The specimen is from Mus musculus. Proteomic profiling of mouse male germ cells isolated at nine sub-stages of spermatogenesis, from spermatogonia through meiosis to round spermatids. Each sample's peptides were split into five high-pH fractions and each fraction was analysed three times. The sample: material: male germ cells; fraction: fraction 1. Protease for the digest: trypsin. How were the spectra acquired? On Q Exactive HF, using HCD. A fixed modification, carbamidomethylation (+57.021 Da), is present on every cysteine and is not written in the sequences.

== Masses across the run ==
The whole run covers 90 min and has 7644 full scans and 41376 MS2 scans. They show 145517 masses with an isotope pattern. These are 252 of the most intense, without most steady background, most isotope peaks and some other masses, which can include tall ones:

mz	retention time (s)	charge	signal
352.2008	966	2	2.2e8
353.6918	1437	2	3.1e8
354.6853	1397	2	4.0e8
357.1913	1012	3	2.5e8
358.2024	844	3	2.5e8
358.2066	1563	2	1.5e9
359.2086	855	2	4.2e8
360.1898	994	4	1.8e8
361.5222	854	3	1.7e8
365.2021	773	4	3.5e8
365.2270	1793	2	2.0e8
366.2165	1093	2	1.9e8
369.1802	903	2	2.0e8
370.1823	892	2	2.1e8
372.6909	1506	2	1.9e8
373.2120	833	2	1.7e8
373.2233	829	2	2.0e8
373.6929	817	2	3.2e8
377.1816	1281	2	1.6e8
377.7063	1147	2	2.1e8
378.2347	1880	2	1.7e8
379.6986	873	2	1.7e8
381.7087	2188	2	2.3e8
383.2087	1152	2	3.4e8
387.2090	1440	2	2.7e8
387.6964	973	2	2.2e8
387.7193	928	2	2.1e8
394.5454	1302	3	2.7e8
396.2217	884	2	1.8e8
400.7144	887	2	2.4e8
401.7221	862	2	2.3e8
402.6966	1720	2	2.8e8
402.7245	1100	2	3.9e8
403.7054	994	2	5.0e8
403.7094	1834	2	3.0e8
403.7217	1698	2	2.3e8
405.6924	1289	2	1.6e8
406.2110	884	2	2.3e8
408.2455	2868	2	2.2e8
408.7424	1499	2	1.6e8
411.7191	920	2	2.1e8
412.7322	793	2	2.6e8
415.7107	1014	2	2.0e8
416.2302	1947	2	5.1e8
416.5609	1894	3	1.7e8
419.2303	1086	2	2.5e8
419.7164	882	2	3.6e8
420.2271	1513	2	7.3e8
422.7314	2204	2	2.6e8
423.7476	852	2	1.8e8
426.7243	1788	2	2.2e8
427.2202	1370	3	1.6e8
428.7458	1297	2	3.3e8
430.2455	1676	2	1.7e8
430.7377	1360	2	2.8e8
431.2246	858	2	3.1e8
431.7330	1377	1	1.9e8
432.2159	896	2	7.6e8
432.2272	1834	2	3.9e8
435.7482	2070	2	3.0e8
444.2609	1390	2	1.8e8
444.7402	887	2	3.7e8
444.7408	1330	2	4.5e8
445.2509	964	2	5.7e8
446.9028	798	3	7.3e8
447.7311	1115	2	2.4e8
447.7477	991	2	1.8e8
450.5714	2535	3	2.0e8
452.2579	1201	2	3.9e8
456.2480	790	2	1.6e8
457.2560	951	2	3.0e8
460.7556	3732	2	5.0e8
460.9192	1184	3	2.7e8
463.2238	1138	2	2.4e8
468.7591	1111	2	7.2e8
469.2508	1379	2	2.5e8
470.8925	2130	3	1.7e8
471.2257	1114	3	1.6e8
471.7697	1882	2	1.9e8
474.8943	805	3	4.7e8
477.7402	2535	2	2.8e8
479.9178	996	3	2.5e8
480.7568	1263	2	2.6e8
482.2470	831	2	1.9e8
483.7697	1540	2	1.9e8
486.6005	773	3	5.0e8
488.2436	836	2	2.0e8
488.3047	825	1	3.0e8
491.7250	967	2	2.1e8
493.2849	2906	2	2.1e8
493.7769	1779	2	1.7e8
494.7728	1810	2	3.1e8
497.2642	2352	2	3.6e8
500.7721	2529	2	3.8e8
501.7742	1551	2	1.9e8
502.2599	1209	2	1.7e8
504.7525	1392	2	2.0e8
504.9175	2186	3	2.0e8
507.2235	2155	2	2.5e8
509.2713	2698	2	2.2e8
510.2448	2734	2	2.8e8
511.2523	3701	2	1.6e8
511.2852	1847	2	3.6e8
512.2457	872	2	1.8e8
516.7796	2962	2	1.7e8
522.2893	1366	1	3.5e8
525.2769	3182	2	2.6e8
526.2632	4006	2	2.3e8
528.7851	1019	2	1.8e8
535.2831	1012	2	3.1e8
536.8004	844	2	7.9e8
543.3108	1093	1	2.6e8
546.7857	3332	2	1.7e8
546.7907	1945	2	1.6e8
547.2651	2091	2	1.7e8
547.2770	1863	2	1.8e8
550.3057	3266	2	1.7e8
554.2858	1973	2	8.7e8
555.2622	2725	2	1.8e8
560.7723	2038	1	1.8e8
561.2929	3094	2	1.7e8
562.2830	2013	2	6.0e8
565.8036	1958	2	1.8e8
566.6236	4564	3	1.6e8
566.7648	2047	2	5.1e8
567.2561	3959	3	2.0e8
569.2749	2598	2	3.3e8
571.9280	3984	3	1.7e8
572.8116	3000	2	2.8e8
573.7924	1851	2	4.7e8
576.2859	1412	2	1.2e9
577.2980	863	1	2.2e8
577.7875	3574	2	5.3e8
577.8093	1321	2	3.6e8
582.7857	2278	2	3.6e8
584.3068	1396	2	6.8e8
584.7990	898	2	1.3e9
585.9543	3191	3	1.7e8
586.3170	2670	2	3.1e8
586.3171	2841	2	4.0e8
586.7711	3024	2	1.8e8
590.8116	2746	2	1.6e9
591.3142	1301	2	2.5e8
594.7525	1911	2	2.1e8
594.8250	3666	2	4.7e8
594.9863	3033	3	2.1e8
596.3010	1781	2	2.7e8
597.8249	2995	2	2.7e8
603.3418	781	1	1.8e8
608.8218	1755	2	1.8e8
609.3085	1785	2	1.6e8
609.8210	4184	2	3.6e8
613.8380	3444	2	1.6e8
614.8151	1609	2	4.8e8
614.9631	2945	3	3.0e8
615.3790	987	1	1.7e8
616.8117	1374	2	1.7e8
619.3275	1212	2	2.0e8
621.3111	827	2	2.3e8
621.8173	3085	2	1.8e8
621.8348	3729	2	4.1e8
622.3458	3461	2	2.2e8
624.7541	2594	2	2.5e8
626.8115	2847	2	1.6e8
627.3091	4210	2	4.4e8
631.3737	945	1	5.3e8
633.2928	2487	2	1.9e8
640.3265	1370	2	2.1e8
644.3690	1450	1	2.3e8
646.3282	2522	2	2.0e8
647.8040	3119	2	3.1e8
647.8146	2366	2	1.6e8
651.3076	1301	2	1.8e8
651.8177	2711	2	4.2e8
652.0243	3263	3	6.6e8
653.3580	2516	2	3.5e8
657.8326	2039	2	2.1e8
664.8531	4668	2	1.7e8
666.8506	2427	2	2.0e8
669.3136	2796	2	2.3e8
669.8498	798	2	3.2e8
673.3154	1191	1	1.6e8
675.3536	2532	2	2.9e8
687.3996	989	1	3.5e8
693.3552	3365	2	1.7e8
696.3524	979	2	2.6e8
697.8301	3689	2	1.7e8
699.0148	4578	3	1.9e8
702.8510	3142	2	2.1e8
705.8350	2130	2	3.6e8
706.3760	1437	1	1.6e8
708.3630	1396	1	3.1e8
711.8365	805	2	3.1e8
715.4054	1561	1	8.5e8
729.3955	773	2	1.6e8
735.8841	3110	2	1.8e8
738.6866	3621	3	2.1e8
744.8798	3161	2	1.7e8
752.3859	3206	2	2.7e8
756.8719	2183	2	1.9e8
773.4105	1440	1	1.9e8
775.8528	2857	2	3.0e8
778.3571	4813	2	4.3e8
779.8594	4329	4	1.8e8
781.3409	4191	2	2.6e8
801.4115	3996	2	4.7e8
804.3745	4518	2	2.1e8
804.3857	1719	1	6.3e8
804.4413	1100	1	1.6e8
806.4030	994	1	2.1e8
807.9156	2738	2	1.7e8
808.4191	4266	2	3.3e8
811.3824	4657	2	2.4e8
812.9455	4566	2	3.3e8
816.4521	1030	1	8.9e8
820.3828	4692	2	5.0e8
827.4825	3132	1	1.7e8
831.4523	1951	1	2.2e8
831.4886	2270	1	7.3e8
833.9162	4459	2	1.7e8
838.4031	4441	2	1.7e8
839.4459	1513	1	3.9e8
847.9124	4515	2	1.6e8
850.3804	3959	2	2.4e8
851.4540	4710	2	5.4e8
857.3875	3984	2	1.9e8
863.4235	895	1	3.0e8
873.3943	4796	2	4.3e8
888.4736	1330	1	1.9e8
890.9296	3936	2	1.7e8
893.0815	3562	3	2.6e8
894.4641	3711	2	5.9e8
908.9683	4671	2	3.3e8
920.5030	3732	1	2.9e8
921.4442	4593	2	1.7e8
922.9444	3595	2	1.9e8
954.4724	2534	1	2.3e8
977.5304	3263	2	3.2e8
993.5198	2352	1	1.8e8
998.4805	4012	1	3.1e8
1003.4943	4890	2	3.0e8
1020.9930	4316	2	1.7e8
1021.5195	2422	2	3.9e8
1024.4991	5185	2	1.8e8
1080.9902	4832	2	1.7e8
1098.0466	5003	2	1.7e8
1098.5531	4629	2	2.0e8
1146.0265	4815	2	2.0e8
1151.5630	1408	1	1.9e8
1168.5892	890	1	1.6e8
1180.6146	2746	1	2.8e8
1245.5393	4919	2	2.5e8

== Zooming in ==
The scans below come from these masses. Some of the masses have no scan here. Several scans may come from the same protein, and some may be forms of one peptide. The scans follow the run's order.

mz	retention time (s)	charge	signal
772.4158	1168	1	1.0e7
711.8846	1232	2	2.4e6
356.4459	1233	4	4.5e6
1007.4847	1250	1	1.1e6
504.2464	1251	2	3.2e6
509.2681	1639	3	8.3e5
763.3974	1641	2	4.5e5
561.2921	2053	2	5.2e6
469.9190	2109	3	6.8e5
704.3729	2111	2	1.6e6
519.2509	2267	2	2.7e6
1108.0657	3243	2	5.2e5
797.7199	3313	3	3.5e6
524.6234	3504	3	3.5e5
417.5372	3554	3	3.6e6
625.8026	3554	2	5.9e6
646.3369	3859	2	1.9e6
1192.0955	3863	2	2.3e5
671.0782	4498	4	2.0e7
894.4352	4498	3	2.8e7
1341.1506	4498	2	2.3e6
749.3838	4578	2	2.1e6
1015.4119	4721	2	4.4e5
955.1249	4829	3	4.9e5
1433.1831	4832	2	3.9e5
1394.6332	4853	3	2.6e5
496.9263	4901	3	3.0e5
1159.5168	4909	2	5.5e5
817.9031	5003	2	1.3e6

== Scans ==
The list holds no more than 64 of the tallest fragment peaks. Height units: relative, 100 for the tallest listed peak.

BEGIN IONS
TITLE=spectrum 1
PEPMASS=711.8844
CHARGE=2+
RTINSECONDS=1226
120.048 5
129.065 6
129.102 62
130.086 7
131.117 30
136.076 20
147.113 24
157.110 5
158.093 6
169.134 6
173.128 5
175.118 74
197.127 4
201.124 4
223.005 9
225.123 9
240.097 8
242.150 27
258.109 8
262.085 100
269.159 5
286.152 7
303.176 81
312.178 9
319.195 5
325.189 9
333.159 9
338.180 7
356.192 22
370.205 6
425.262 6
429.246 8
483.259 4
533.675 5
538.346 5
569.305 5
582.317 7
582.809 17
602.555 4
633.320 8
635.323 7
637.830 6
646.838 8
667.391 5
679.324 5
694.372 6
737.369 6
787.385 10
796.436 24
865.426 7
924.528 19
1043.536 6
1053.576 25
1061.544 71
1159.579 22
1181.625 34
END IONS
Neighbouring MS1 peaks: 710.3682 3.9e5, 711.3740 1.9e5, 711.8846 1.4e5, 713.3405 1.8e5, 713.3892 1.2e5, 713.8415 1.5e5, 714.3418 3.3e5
Possible sequences: {"LQQEKEELIHR": "99%"}
From: DNA repair protein RAD50 (Rad50, P70388)
Assigned peaks: 175.12 y1+, 1181.63 y9+, 242.15 b2+, 1053.58 y8+, 796.44 y6+, 924.53 y7+, 582.81 y9-NH3++, 312.18 y2+, 325.19 y5-H2O++, 225.12 b2-NH3+, 646.84 y10-NH3++, 582.32 y9-H2O++, 370.21 b3+, 425.26 y3+, 158.09 y1-NH3+, 667.39 y5+, 538.35 y4+, 157.11 y1-H2O+

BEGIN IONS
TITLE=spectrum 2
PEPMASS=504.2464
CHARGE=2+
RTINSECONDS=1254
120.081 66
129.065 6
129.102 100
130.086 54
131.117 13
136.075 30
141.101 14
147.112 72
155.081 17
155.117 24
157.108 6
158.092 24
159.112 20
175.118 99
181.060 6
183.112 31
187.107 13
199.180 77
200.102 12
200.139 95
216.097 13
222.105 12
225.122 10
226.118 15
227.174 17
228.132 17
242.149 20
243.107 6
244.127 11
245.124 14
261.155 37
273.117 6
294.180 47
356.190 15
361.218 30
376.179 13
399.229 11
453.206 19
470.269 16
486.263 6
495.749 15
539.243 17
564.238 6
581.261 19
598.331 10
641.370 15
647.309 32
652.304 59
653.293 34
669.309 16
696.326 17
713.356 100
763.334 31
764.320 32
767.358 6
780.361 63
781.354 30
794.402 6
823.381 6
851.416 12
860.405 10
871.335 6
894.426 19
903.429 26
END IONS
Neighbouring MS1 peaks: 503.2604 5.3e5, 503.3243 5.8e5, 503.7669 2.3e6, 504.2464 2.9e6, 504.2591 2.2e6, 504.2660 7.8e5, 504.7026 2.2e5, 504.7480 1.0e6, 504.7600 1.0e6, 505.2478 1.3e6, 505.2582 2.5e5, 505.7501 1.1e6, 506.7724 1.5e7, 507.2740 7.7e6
Possible sequences: {"NLQAQYDR": "99%"}
From: Vacuolar protein sorting-associated protein 33B (Vps33b, P59016)
Assigned peaks: 175.12 y1+, 200.14 a2+, 780.36 y6+, 652.30 y5+, 763.33 y6-NH3+, 136.08 Y immonium, 158.09 y1-NH3+, 453.21 y3+, 581.26 y4+, 228.13 b2+, 356.19 b3+, 157.11 y1-H2O+, 564.24 y4-NH3+, 273.12 y2-NH3+

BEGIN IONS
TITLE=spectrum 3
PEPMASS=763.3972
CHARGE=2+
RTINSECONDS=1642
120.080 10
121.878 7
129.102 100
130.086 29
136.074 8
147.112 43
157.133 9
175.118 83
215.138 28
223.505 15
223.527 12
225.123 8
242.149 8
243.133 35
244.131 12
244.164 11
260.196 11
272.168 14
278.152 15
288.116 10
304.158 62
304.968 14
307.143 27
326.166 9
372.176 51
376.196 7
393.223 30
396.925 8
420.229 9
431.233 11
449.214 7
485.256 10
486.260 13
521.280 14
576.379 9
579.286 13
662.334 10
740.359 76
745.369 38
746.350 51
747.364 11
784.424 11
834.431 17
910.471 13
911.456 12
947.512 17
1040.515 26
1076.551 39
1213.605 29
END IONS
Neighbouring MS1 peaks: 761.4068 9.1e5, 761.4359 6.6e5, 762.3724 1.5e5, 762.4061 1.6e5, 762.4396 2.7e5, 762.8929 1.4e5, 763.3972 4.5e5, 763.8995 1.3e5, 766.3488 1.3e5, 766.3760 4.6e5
Possible sequences: {"AIQHEISSLKDER": "99%"}
From: Isoform PLEC-1E,2A of Plectin (Plec, Q9QXS1-11)
Assigned peaks: 175.12 y1+, 304.16 y2+, 1076.55 y9+, 1213.61 y10+, 834.43 y7+, 947.51 y8+, 579.29 b5+, 662.33 y11-H2O++, 157.13 a2+

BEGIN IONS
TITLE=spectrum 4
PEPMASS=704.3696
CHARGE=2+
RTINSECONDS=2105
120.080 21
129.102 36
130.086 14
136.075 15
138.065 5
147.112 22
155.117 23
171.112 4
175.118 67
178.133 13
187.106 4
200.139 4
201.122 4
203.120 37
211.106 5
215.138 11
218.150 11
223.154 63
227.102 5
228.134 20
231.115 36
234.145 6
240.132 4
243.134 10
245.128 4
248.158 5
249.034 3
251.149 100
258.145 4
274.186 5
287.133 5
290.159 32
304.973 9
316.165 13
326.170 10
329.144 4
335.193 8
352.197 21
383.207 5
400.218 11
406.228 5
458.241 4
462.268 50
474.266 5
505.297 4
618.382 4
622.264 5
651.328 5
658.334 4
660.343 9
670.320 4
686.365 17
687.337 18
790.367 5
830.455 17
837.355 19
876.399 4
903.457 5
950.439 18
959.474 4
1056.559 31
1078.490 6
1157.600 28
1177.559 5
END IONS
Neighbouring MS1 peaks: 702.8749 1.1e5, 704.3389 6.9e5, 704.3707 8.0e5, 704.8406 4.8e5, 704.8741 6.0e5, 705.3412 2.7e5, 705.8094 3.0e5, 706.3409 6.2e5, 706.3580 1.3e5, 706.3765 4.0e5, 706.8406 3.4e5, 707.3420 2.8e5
Possible sequences: {"HLTPEPDIVASTK": "90%"}
From: WD repeat-containing protein 44 (Wdr44, Q6NVE8)
Assigned peaks: 251.15 b2+, 223.15 a2+, 129.10 y1-H2O+, 1056.56 y10+, 1157.60 y11+, 147.11 y1+, 352.20 b3+, 830.46 y8+, 130.09 y1-NH3+, 326.17 internal PDI, 335.19 y3+, 651.33 internal PEPDIV, 248.16 y2+, 903.46 b8+, 406.23 y4+, 790.37 b7+, 505.30 y5+, 258.15 internal VAS, 618.38 y6+, 240.13 internal VAS-H2O
Probably mixed in: VMVQINTSGEDSK (2+), giving 231.12 b2+, 234.15 y2+, 458.24 b4+, 622.26 y6+, 837.36 y8+, 950.44 y9+, 1078.49 y10+, 1177.56 y11+

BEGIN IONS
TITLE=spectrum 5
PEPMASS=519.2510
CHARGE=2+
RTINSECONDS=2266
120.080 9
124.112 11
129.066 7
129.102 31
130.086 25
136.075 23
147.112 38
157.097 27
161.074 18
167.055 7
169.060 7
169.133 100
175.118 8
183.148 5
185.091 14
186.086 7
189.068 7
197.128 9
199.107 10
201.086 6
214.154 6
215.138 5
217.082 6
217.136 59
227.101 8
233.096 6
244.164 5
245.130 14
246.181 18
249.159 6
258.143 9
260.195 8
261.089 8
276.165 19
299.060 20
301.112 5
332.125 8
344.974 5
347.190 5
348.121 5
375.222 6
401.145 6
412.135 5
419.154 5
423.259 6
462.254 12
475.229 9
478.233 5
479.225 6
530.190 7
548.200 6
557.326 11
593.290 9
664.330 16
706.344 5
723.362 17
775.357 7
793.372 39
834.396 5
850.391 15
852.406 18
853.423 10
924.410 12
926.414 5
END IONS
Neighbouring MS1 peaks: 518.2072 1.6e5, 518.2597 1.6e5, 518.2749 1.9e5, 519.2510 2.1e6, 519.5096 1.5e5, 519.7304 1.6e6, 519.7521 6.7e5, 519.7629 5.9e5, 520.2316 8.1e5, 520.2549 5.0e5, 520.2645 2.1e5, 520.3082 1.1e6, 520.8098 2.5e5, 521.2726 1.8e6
Possible sequences: {"LMEAMSEVK": "99%"}
From: Vacuolar protein sorting-associated protein 33B (Vps33b, P59016)
Assigned peaks: 217.14 a2+, 793.37 y7+, 147.11 y1+, 129.10 y1-H2O+, 130.09 y1-NH3+, 246.18 y2+, 664.33 y6+, 245.13 b2+, 924.41 y8+, 462.25 y4+, 593.29 y5+, 332.13 internal MEA, 775.36 y7-H2O+, 375.22 y3+, 419.15 internal EAMS, 348.12 internal MSE

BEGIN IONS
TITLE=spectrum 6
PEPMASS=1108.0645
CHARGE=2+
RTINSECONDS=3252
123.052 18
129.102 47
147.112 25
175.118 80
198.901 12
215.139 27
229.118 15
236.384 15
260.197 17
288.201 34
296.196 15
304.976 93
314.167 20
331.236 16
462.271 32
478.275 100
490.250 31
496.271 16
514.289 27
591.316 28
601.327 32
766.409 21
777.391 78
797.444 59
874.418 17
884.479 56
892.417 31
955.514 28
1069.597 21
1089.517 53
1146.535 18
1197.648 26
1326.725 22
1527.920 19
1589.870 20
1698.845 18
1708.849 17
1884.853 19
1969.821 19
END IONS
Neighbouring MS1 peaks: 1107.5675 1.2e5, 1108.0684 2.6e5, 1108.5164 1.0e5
Possible sequences: not identified

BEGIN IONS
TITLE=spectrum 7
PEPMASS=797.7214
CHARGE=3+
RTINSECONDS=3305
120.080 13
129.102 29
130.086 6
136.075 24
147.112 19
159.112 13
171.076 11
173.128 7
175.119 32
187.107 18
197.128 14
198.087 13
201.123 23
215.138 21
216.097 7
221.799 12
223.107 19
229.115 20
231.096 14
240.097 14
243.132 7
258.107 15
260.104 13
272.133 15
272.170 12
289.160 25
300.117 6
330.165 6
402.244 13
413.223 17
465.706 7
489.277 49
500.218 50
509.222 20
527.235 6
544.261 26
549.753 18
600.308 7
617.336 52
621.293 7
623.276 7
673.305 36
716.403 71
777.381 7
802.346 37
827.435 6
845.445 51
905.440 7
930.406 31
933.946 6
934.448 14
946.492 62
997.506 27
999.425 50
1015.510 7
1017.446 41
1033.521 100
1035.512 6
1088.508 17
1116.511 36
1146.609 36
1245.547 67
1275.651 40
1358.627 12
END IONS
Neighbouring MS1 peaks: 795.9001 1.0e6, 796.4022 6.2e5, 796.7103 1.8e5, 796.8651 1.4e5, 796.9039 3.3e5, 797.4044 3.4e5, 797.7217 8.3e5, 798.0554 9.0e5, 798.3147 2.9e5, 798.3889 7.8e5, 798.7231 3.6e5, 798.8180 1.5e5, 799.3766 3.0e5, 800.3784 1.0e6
Possible sequences: {"RQQMEEQSVELSTEVQSLNR": "99%"}
From: DNA repair protein RAD50 (Rad50, P70388)
Assigned peaks: 1033.52 y9+, 716.40 y6+, 1245.55 b10+, 946.49 y8+, 617.34 y5+, 845.45 y7+, 500.22 b8-H2O++, 999.43 b8-H2O+, 489.28 y4+, 1017.45 b8+, 1275.65 y11+, 802.35 b6+, 673.31 b5+, 1146.61 y10+, 1116.51 b9+, 175.12 y1+, 930.41 b7+, 544.26 b4+, 289.16 y2+, 201.12 internal LS, 215.14 internal EL-CO, 229.12 internal VE, 509.22 b8++, 187.11 internal SV, 549.75 b9-H2O++, 413.22 b3+, 1088.51 a9+, 258.11 internal EQ, 272.13 y2-NH3+, 240.10 internal EQ-H2O, 231.10 internal TE, 198.09 internal QS-H2O, 260.10 internal QM, 402.24 y3+, 159.11 internal SV-CO, 1358.63 b11+, 173.13 internal LS-CO, 623.28 b10++, 600.31 y5-NH3+, 243.13 internal EL, 1015.51 y9-H2O+, 465.71 b7++, 216.10 internal QS, 527.24 b4-NH3+, 827.44 y7-H2O+, 330.17 internal ELS

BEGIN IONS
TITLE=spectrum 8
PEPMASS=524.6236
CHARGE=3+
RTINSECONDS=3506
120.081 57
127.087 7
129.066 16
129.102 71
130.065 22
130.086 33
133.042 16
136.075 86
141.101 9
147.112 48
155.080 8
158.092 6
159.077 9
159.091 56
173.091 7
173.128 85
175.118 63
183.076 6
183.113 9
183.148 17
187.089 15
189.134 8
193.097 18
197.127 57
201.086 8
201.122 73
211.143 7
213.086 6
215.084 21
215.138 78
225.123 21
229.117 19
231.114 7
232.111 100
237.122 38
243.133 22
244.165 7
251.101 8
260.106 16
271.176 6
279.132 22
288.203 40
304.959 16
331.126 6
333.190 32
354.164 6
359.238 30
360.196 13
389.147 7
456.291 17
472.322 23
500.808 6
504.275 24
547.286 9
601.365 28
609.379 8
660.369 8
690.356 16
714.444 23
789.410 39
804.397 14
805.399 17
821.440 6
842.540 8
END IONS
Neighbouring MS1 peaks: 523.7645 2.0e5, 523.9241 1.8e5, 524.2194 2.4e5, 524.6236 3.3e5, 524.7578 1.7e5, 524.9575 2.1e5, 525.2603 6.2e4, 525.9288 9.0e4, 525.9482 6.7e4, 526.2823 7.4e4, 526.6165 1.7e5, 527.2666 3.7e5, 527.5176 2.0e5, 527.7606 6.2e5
Possible sequences: {"ELEAEGTKLELALR": "99%"}
From: [F-actin]-monooxygenase MICAL1 (Mical1, Q8VDP3)
Assigned peaks: 215.14 a2+, 175.12 y1+, 288.20 y2+, 359.24 y3+, 601.37 y5+, 472.32 y4+, 714.44 y6+, 243.13 b2+, 225.12 b2-H2O+, 842.54 y7+, 158.09 y1-NH3+, 500.81 y9++, 354.16 b3-H2O+, 271.18 y2-NH3+

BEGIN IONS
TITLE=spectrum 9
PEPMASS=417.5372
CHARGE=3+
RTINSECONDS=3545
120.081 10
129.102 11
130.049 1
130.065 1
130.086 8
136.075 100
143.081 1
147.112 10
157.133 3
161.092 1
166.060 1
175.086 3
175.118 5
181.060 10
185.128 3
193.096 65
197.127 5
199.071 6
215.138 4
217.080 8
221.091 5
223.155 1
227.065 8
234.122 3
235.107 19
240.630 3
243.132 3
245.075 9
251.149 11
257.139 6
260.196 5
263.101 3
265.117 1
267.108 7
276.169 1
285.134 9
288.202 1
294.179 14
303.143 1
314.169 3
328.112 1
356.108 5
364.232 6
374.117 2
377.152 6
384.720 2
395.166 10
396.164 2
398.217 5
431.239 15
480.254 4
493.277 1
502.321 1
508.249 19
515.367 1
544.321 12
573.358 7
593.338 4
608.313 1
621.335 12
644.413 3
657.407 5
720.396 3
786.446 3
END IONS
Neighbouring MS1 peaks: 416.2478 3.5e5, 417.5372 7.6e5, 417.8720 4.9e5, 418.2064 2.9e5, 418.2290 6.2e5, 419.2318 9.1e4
Possible sequences: {"GYEDEILHFK": "99%"}
From: DNA repair protein RAD50 (Rad50, P70388)
Assigned peaks: 136.08 Y immonium, 193.10 a2+, 431.24 y3+, 294.18 y2+, 544.32 y4+, 129.10 y1-H2O+, 251.15 internal LH, 120.08 F immonium, 147.11 y1+, 285.13 internal HF, 245.08 internal ED, 130.09 y1-NH3+, 217.08 internal ED-CO, 227.07 internal ED-H2O, 364.23 internal ILH, 257.14 internal HF-CO, 398.22 internal LHF, 221.09 b2+, 657.41 y5+, 356.11 internal EDE-H2O, 215.14 internal EI-CO, 243.13 internal EI, 786.45 y6+, 374.12 internal EDE, 384.72 y6-H2O++, 276.17 y2-H2O+, 493.28 internal EILH, 223.16 internal LH-CO

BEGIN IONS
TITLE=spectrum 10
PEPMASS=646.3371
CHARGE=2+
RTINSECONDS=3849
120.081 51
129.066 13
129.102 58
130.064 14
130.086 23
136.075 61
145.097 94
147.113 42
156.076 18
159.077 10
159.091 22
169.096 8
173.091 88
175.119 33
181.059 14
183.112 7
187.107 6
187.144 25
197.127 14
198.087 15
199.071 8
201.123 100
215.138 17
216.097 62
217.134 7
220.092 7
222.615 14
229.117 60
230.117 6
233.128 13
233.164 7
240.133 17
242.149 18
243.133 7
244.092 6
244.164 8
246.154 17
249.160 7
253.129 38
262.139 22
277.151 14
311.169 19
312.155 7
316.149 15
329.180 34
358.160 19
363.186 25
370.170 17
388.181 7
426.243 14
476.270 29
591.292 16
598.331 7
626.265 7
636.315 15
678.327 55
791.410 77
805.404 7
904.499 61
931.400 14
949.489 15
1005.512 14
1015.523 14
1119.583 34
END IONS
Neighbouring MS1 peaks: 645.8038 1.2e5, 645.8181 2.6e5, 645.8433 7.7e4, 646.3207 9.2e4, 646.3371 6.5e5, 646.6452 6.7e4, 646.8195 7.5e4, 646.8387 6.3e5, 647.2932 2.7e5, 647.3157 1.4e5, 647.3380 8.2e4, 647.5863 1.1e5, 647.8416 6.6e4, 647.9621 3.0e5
Possible sequences: {"TASQLLSDLTDK": "99%"}
From: DNA repair protein RAD50 (Rad50, P70388)
Assigned peaks: 145.10 a2+, 173.09 b2+, 791.41 y7+, 904.50 y8+, 129.10 y1-H2O+, 678.33 y6+, 147.11 y1+, 329.18 internal SQL, 1119.58 y10+, 476.27 y4+, 363.19 y3+, 130.09 y1-NH3+, 262.14 y2+, 311.17 internal SQL-H2O, 370.17 b4-H2O+, 591.29 y5+, 316.15 internal LSD, 1015.52 y9-NH3+, 388.18 b4+

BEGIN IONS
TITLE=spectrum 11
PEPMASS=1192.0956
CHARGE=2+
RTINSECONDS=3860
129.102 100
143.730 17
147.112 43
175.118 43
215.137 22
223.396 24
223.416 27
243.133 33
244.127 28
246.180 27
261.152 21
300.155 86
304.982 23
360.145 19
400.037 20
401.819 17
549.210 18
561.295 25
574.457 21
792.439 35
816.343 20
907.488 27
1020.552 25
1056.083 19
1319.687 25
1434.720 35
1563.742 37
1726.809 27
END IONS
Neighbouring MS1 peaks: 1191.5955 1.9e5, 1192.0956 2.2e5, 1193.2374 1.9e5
Possible sequences: {"LEGIDKYEDAEVLDSTSTGIVK picked at isotope +1": "90%"}
From: WD repeat-containing protein 44 (Wdr44, Q6NVE8)
Assigned peaks: 129.10 y1-H2O+, 300.16 b3+, 147.11 y1+, 792.44 y8+, 1434.72 y14+, 243.13 b2+, 244.13 internal DK, 246.18 y2+, 1726.81 y16+, 1319.69 y13+, 1020.55 y10+, 215.14 a2+

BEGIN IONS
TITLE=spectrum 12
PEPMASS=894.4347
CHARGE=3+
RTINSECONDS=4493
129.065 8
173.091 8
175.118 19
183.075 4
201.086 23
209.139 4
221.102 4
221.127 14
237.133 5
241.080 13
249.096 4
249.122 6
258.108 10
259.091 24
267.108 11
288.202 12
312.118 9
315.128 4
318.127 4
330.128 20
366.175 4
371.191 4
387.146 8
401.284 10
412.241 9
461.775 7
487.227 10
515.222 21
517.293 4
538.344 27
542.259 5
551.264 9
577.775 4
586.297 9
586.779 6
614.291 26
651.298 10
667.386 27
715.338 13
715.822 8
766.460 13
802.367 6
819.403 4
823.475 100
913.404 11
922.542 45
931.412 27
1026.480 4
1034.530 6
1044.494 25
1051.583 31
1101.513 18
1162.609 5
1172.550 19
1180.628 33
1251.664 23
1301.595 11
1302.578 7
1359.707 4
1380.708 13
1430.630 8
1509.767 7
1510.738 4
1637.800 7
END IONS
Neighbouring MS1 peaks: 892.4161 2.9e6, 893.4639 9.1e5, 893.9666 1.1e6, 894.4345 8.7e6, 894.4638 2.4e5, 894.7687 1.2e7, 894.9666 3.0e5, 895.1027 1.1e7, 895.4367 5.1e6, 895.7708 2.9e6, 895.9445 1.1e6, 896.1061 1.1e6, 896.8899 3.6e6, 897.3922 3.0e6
Possible sequences: {"TFEHVTSEIGAEEAEEVGVEHLLR": "99%"}
From: 26S proteasome non-ATPase regulatory subunit 7 (Psmd7, P26516)
Assigned peaks: 823.48 y7+, 922.54 y8+, 1180.63 y10+, 1051.58 y9+, 667.39 y5+, 931.41 b8+, 538.34 y4+, 614.29 b5+, 1044.49 b9+, 259.09 internal EE, 1251.66 y11+, 201.09 internal AE, 515.22 b4+, 330.13 internal AEE, 1172.55 b11+, 175.12 y1+, 1101.51 b10+, 221.13 a2+, 715.34 b6+, 766.46 y6+, 241.08 internal EE-H2O, 1380.71 y12+, 288.20 y2+, 913.40 b8-H2O+, 1301.60 b12+, 267.11 internal EH, 258.11 internal GAE, 401.28 y3+, 651.30 b12++, 487.23 a4+, 412.24 y7++, 551.26 b10++, 586.30 a5+, 312.12 internal AEE-H2O, 129.07 internal GA, 715.82 b13++, 1430.63 b13+, 173.09 internal AE-CO, 461.78 y8++, 1637.80 y15+, 249.12 b2+, 586.78 b11++, 802.37 b7+, 1162.61 y10-H2O+, 237.13 internal HV, 542.26 b10-H2O++, 371.19 internal EIGA, 209.14 internal HV-CO, 183.08 internal AE-H2O, 819.40 y15++, 517.29 y9-H2O++, 249.10 internal EH-H2O, 318.13 internal TSE, 577.78 b11-H2O++, 1026.48 b9-H2O+, 366.18 internal EHV

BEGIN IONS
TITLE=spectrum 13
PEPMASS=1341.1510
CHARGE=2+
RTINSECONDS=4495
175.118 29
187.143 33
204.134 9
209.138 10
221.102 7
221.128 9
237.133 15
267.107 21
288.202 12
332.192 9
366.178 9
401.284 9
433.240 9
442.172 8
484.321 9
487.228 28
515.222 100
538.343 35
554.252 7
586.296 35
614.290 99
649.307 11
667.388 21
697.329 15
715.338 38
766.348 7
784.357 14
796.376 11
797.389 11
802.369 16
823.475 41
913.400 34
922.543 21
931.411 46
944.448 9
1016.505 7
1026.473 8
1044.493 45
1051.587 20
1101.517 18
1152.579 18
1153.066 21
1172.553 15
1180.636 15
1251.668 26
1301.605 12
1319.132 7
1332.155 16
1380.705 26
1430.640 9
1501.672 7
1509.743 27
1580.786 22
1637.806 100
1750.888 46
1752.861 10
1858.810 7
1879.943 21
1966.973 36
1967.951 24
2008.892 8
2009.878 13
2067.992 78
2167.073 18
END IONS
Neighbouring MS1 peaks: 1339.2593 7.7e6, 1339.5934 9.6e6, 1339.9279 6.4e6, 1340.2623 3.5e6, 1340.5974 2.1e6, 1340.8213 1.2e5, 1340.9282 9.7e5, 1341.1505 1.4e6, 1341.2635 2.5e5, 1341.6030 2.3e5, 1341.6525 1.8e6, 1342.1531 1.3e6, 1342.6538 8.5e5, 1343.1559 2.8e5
Same neutral mass as scan 12, in a different charge state and at about the same time. Shared peaks include that scan's y5+, y7+, y8+, y9+, y10+, y11+, y12+ and y15+.
Possible sequences: {"TFEHVTSEIGAEEAEEVGVEHLLR": "99%"}
From: 26S proteasome non-ATPase regulatory subunit 7 (Psmd7, P26516)
Assigned peaks: 515.22 b4+, 1637.81 y15+, 614.29 b5+, 2067.99 y19+, 1750.89 y16+, 931.41 b8+, 1044.49 b9+, 823.48 y7+, 715.34 b6+, 1966.97 y18+, 538.34 y4+, 586.30 a5+, 913.40 b8-H2O+, 175.12 y1+, 487.23 a4+, 1509.74 y13+, 1251.67 y11+, 1380.71 y12+, 1580.79 y14+, 267.11 internal EH, 922.54 y8+, 1879.94 y17+, 667.39 y5+, 1051.59 y9+, 1152.58 y21++, 2167.07 y20+, 1101.52 b10+, 802.37 b7+, 1332.16 precursor-H2O++, 697.33 b6-H2O+, 237.13 internal HV, 1180.64 y10+, 1172.55 b11+, 784.36 b7-H2O+, 288.20 y2+, 1301.61 b12+, 209.14 internal HV-CO, 401.28 y3+, 221.13 a2+, 366.18 internal EHV, 1430.64 b13+, 1016.51 a9+, 1858.81 b17+, 1501.67 b14+

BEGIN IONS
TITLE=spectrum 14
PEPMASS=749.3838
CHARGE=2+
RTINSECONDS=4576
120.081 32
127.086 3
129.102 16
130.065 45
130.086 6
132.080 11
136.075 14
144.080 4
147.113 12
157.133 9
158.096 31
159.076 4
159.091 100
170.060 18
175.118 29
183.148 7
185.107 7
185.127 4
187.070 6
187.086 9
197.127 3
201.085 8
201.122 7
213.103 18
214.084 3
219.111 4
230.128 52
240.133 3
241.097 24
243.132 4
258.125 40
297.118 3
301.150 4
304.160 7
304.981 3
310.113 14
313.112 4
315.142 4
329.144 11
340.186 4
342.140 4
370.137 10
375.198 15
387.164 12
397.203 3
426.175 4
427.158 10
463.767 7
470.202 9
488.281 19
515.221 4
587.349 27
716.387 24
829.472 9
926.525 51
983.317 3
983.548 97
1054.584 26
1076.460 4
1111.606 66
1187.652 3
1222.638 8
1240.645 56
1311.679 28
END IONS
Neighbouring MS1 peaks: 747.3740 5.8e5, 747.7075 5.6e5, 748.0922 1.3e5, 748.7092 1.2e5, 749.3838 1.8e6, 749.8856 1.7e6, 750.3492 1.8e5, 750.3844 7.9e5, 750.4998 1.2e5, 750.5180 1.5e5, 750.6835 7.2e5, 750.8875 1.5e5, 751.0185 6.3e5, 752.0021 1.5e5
Possible sequences: {"WAEGAGPLEVLAER": "99%"}
From: [F-actin]-monooxygenase MICAL1 (Mical1, Q8VDP3)
Assigned peaks: 159.09 W immonium, 983.55 y9+, 1111.61 y11+, 1240.65 y12+, 230.13 a2+, 926.53 y8+, 258.13 b2+, 175.12 y1+, 1311.68 y13+, 587.35 y5+, 1054.58 y10+, 716.39 y6+, 488.28 y4+, 375.20 y3+, 387.16 b3+, 329.14 internal AEGA, 829.47 y7+, 157.13 internal LA-CO, 201.09 internal AE, 1222.64 y12-H2O+, 304.16 y2+, 463.77 y8++, 187.07 internal EG, 243.13 internal LE, 340.19 internal PLE, 159.08 internal EG-CO, 515.22 b5+, 185.13 internal LA, 426.18 b4-H2O+, 397.20 internal GPLE

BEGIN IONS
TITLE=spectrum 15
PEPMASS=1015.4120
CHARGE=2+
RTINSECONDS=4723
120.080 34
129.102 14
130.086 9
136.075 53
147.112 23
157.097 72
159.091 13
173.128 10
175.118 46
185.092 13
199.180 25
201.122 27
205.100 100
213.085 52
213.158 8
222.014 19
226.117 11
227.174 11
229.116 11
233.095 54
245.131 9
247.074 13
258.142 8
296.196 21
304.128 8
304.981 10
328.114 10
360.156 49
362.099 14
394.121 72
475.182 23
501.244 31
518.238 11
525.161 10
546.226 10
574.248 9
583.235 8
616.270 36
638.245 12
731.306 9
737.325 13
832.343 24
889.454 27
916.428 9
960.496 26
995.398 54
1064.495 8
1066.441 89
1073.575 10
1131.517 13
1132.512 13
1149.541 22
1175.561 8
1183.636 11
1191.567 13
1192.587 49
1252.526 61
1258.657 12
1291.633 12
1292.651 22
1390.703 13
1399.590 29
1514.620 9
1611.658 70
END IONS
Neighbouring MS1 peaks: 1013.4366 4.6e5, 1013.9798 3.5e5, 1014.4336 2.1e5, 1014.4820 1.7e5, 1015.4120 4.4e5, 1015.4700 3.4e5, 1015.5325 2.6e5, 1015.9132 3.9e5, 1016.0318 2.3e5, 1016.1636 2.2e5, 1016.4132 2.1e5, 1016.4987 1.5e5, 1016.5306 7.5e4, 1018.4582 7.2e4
Possible sequences: {"TMADPDFWAYTDDYYR": "99%"}
From: E3 ubiquitin-protein ligase Praja-1 (Pja1, O55176)
Assigned peaks: 205.10 a2+, 1066.44 y8+, 394.12 internal DDY, 1611.66 y12+, 1252.53 y9+, 995.40 y7+, 233.10 b2+, 136.08 Y immonium, 213.09 internal DP, 360.16 internal PDF, 175.12 y1+, 616.27 y4+, 120.08 F immonium, 501.24 y3+, 1399.59 y10+, 832.34 y6+, 475.18 internal DPDF, 159.09 W immonium, 185.09 internal DP-CO, 328.11 internal DPD, 1514.62 y11+, 304.13 b3+

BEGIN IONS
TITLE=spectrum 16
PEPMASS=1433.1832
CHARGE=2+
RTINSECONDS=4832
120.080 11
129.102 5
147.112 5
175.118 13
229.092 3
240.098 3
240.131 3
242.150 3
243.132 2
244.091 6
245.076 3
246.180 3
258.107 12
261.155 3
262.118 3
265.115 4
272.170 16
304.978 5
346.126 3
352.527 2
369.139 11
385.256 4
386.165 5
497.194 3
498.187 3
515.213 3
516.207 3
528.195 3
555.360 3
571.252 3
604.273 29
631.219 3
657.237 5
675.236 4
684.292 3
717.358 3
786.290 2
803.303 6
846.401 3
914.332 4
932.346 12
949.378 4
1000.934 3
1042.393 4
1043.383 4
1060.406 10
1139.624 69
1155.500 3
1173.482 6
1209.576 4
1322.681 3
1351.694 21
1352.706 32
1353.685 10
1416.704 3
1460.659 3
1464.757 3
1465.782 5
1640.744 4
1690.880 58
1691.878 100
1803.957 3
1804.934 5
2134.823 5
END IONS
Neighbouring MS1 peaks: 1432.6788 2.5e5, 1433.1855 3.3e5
Possible sequences: {"ATEDEEQEQIPELPDPNLEMGILPR picked at isotope +2": "90%"}
From: DNA polymerase alpha catalytic subunit (Pola1, P33609)
Assigned peaks: 1691.88 y15+ 13C, 1139.62 y10+, 1690.88 y15+, 1352.71 y12+ 13C, 1351.69 y12+, 272.17 y2+, 175.12 y1+, 932.35 b8+, 258.11 internal EQ, 1060.41 b9+, 1173.48 b10+, 803.30 b7+, 386.17 internal QEQ, 657.24 b6-H2O+, 1042.39 b9-H2O+, 675.24 b6+, 1043.38 b9-NH3+, 385.26 y3+, 914.33 b8-H2O+, 245.08 internal ED, 240.10 internal EQ-H2O, 346.13 internal TED, 242.15 internal QI, 1803.96 y16+, 528.20 b5-H2O+, 555.36 y5+, 243.13 internal EL, 786.29 b7-NH3+

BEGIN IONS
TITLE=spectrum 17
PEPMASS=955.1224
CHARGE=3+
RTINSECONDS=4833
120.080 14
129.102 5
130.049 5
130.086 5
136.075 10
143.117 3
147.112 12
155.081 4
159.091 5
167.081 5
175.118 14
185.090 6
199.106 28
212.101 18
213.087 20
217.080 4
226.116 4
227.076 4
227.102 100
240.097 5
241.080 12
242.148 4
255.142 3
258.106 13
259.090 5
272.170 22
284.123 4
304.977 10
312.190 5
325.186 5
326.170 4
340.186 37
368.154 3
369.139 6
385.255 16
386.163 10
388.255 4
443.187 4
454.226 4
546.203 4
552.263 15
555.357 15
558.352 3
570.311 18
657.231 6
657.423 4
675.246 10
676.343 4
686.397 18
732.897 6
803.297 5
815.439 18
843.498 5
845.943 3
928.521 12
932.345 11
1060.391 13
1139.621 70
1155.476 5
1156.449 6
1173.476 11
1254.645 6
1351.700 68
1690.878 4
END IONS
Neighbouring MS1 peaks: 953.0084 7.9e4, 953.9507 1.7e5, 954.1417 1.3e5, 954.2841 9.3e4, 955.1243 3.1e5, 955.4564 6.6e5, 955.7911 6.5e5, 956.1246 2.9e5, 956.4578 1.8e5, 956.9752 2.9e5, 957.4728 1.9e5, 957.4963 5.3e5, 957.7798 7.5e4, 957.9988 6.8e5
Possible sequences: {"ATEDEEQEQIPELPDPNLEMGILPR": "99%"}
From: DNA polymerase alpha catalytic subunit (Pola1, P33609)
Assigned peaks: 227.10 internal PE, 1139.62 y10+, 1351.70 y12+, 340.19 internal IPE, 199.11 internal PE-CO, 272.17 y2+, 213.09 internal PD, 570.31 y10++, 815.44 y7+, 212.10 internal PN, 686.40 y6+, 385.26 y3+, 555.36 y5+, 552.26 internal PELPD, 175.12 y1+, 258.11 internal EQ, 1060.39 b9+, 928.52 y8+, 241.08 internal EE-H2O, 932.35 b8+, 1173.48 b10+, 386.16 internal QEQ, 675.25 b6+, 657.23 b6-H2O+, 185.09 internal PD-CO, 732.90 y13++, 1254.65 y11+, 1156.45 b10-NH3+, 1155.48 b10-H2O+, 803.30 b7+, 240.10 internal EQ-H2O, 325.19 internal PNL, 259.09 internal EE, 155.08 b2-H2O+, 326.17 internal LPD, 454.23 internal PNLE, 676.34 y12++, 242.15 internal QI, 1690.88 y15+, 546.20 b5+, 284.12 b3-H2O+, 255.14 y2-NH3+, 368.15 internal QEQ-H2O, 845.94 y15++

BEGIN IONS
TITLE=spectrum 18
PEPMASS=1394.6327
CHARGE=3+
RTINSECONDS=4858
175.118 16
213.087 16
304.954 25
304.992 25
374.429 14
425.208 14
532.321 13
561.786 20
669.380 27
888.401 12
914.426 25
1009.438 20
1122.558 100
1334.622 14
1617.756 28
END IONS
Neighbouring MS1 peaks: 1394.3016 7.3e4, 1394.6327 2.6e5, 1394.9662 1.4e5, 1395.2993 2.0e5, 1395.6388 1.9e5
Possible sequences: {"AN[+0.9840]GEVNPHYDGTFLFDNDFPALQPDAPDPGPSDHPLFR picked at isotope +1": "30%", "ANGEVNPHYDGTFLFDNDFPALQPDAPDPGPSDHPLFR picked at isotope +2": "15%", "ANGEVN[+0.9840]PHYDGTFLFDNDFPALQPDAPDPGPSDHPLFR picked at isotope +1": "5%", "ANGEVNPHYDGTFLFDN[+0.9840]DFPALQPDAPDPGPSDHPLFR picked at isotope +1": "5%"}
From: Galactose-1-phosphate uridylyltransferase (Galt, Q03249), if the peptide is right
Assigned peaks for the first candidate: 1122.56 y10+, 1617.76 y15+, 669.38 y5+, 561.79 y10++, 175.12 y1+, 213.09 internal PD, 532.32 y4+

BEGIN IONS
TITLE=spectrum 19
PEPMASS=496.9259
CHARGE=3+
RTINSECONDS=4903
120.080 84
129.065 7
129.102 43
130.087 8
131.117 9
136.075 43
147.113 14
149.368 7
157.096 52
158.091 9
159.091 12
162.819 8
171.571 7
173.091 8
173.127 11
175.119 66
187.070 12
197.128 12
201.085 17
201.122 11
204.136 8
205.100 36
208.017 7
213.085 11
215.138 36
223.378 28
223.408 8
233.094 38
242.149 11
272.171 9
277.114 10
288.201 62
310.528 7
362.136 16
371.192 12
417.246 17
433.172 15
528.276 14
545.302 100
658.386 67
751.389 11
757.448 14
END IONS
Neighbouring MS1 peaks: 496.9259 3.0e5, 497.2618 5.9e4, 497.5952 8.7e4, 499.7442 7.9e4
Possible sequences: {"TMEAIGEVLQELR": "99%"}
From: Required for excision 1-B domain-containing protein (Rex1bd, Q9CYZ6)
Assigned peaks: 545.30 y4+, 658.39 y5+, 175.12 y1+, 288.20 y2+, 233.09 b2+, 205.10 a2+, 417.25 y3+, 201.09 internal EA, 362.14 b3+, 433.17 b4+, 757.45 y6+, 528.28 y4-NH3+, 187.07 internal GE, 371.19 internal LQE, 242.15 internal LQ, 158.09 y1-NH3+, 173.09 internal EA-CO

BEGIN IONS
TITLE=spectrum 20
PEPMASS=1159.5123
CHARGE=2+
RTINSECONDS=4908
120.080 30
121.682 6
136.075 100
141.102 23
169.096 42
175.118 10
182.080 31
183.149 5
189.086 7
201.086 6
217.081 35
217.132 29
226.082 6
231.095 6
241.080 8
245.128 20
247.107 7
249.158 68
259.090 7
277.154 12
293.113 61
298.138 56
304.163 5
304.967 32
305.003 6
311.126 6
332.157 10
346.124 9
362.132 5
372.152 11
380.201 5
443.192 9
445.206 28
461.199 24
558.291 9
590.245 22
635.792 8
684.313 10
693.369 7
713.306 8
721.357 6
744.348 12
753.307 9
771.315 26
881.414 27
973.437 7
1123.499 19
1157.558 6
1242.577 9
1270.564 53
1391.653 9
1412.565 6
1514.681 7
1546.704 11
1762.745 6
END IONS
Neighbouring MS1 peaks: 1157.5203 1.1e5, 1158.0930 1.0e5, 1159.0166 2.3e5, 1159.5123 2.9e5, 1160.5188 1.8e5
Possible sequences: no peptide assigned

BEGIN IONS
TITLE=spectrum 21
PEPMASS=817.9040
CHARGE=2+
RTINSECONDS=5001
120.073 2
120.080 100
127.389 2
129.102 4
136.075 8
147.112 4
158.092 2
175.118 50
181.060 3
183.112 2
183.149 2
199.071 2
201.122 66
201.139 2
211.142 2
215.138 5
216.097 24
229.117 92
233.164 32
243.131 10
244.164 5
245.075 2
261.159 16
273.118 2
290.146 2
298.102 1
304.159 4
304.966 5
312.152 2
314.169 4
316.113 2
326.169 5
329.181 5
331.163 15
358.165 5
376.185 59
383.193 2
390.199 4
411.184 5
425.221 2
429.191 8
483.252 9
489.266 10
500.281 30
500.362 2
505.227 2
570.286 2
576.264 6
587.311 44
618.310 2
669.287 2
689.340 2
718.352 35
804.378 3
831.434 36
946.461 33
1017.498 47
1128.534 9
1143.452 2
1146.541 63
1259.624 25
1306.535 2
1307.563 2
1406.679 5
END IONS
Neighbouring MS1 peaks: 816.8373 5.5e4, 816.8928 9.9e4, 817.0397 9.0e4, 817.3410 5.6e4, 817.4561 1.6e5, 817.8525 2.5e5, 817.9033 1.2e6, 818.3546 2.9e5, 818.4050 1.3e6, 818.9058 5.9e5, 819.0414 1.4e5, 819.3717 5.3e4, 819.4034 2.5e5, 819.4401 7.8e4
Possible sequences: {"DLFIEADLMSPLDR": "99%"}
From: Vacuolar protein sorting-associated protein 33B (Vps33b, P59016)
Assigned peaks: 120.08 F immonium, 229.12 b2+, 201.12 a2+, 1146.54 y10+, 376.19 b3+, 175.12 y1+, 1017.50 y9+, 587.31 y5+, 831.43 y7+, 718.35 y6+, 946.46 y8+, 233.16 internal LF-CO, 500.28 y4+, 1259.62 y11+, 261.16 internal LF, 243.13 internal IE, 489.27 b4+, 1128.53 y10-H2O+, 483.25 y4-NH3+, 215.14 internal IE-CO, 1406.68 y12+, 326.17 internal PLD, 390.20 internal FIE, 314.17 internal IEA, 804.38 b7+, 316.11 internal EAD, 618.31 b5+, 570.29 y5-NH3+, 290.15 y2+, 211.14 internal PL, 158.09 y1-NH3+, 273.12 y2-NH3+, 183.15 internal PL-CO, 298.10 internal EAD-H2O
Probably mixed in: SQLYDDLMDEFMK (2+), giving 147.11 y1+, 216.10 b2+, 329.18 b3+, 425.22 y3+, 669.29 y5+, 1306.54 y10+

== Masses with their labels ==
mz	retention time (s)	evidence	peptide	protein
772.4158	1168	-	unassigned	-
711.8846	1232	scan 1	LQQEKEELIHR	Rad50
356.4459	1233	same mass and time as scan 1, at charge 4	LQQEKEELIHR	Rad50
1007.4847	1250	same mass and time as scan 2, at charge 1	NLQAQYDR	Vps33b
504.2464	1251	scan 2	NLQAQYDR	Vps33b
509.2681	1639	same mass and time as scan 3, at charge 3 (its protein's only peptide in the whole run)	AIQHEISSLKDER	Plec (rests on one peptide)
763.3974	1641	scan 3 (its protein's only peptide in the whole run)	AIQHEISSLKDER	Plec (rests on one peptide)
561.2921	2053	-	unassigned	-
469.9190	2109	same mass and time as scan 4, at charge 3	HLTPEPDIVASTK	Wdr44
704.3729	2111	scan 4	HLTPEPDIVASTK	Wdr44
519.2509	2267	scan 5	LMEAMSEVK	Vps33b
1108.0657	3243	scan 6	unassigned	-
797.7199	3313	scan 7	RQQMEEQSVELSTEVQSLNR	Rad50
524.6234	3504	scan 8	ELEAEGTKLELALR	Mical1
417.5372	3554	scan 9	GYEDEILHFK	Rad50
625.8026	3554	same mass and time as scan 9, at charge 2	GYEDEILHFK	Rad50
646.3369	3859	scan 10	TASQLLSDLTDK	Rad50
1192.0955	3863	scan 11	LEGIDKYEDAEVLDSTSTGIVK picked at isotope +1	Wdr44
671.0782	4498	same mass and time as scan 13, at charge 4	TFEHVTSEIGAEEAEEVGVEHLLR	Psmd7
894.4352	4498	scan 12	TFEHVTSEIGAEEAEEVGVEHLLR	Psmd7
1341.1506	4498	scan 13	TFEHVTSEIGAEEAEEVGVEHLLR	Psmd7
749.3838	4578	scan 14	WAEGAGPLEVLAER	Mical1
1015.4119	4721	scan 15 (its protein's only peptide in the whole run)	TMADPDFWAYTDDYYR	Pja1 (rests on one peptide)
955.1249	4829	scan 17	ATEDEEQEQIPELPDPNLEMGILPR	Pola1
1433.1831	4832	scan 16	ATEDEEQEQIPELPDPNLEMGILPR picked at isotope +2	Pola1
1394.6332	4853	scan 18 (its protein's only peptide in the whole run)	AN[+0.9840]GEVNPHYDGTFLFDNDFPALQPDAPDPGPSDHPLFR picked at isotope +1 (only a guess)	Galt, if the peptide is right (rests on one peptide)
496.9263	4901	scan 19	TMEAIGEVLQELR	Rex1bd
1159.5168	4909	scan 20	unassigned	-
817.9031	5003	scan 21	DLFIEADLMSPLDR	Vps33b

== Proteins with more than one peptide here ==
- Scans 1, 7, 9 and 10: 4 peptides of DNA repair protein RAD50 (Rad50, P70388). These scans cover residues 410-421, 884-903, 922-932 and 1080-1089 of its 1312 residues.
- Scans 2, 5 and 21: 3 peptides of Vacuolar protein sorting-associated protein 33B (Vps33b, P59016). These scans cover residues 38-51, 307-314 and 608-616 of its 617 residues.
- Scans 4 and 11: 2 peptides of WD repeat-containing protein 44 (Wdr44, Q6NVE8). These scans cover residues 219-231 and 867-888 of its 915 residues.
- Scans 8 and 14: 2 peptides of [F-actin]-monooxygenase MICAL1 (Mical1, Q8VDP3). These scans cover residues 423-436 and 931-944 of its 1048 residues.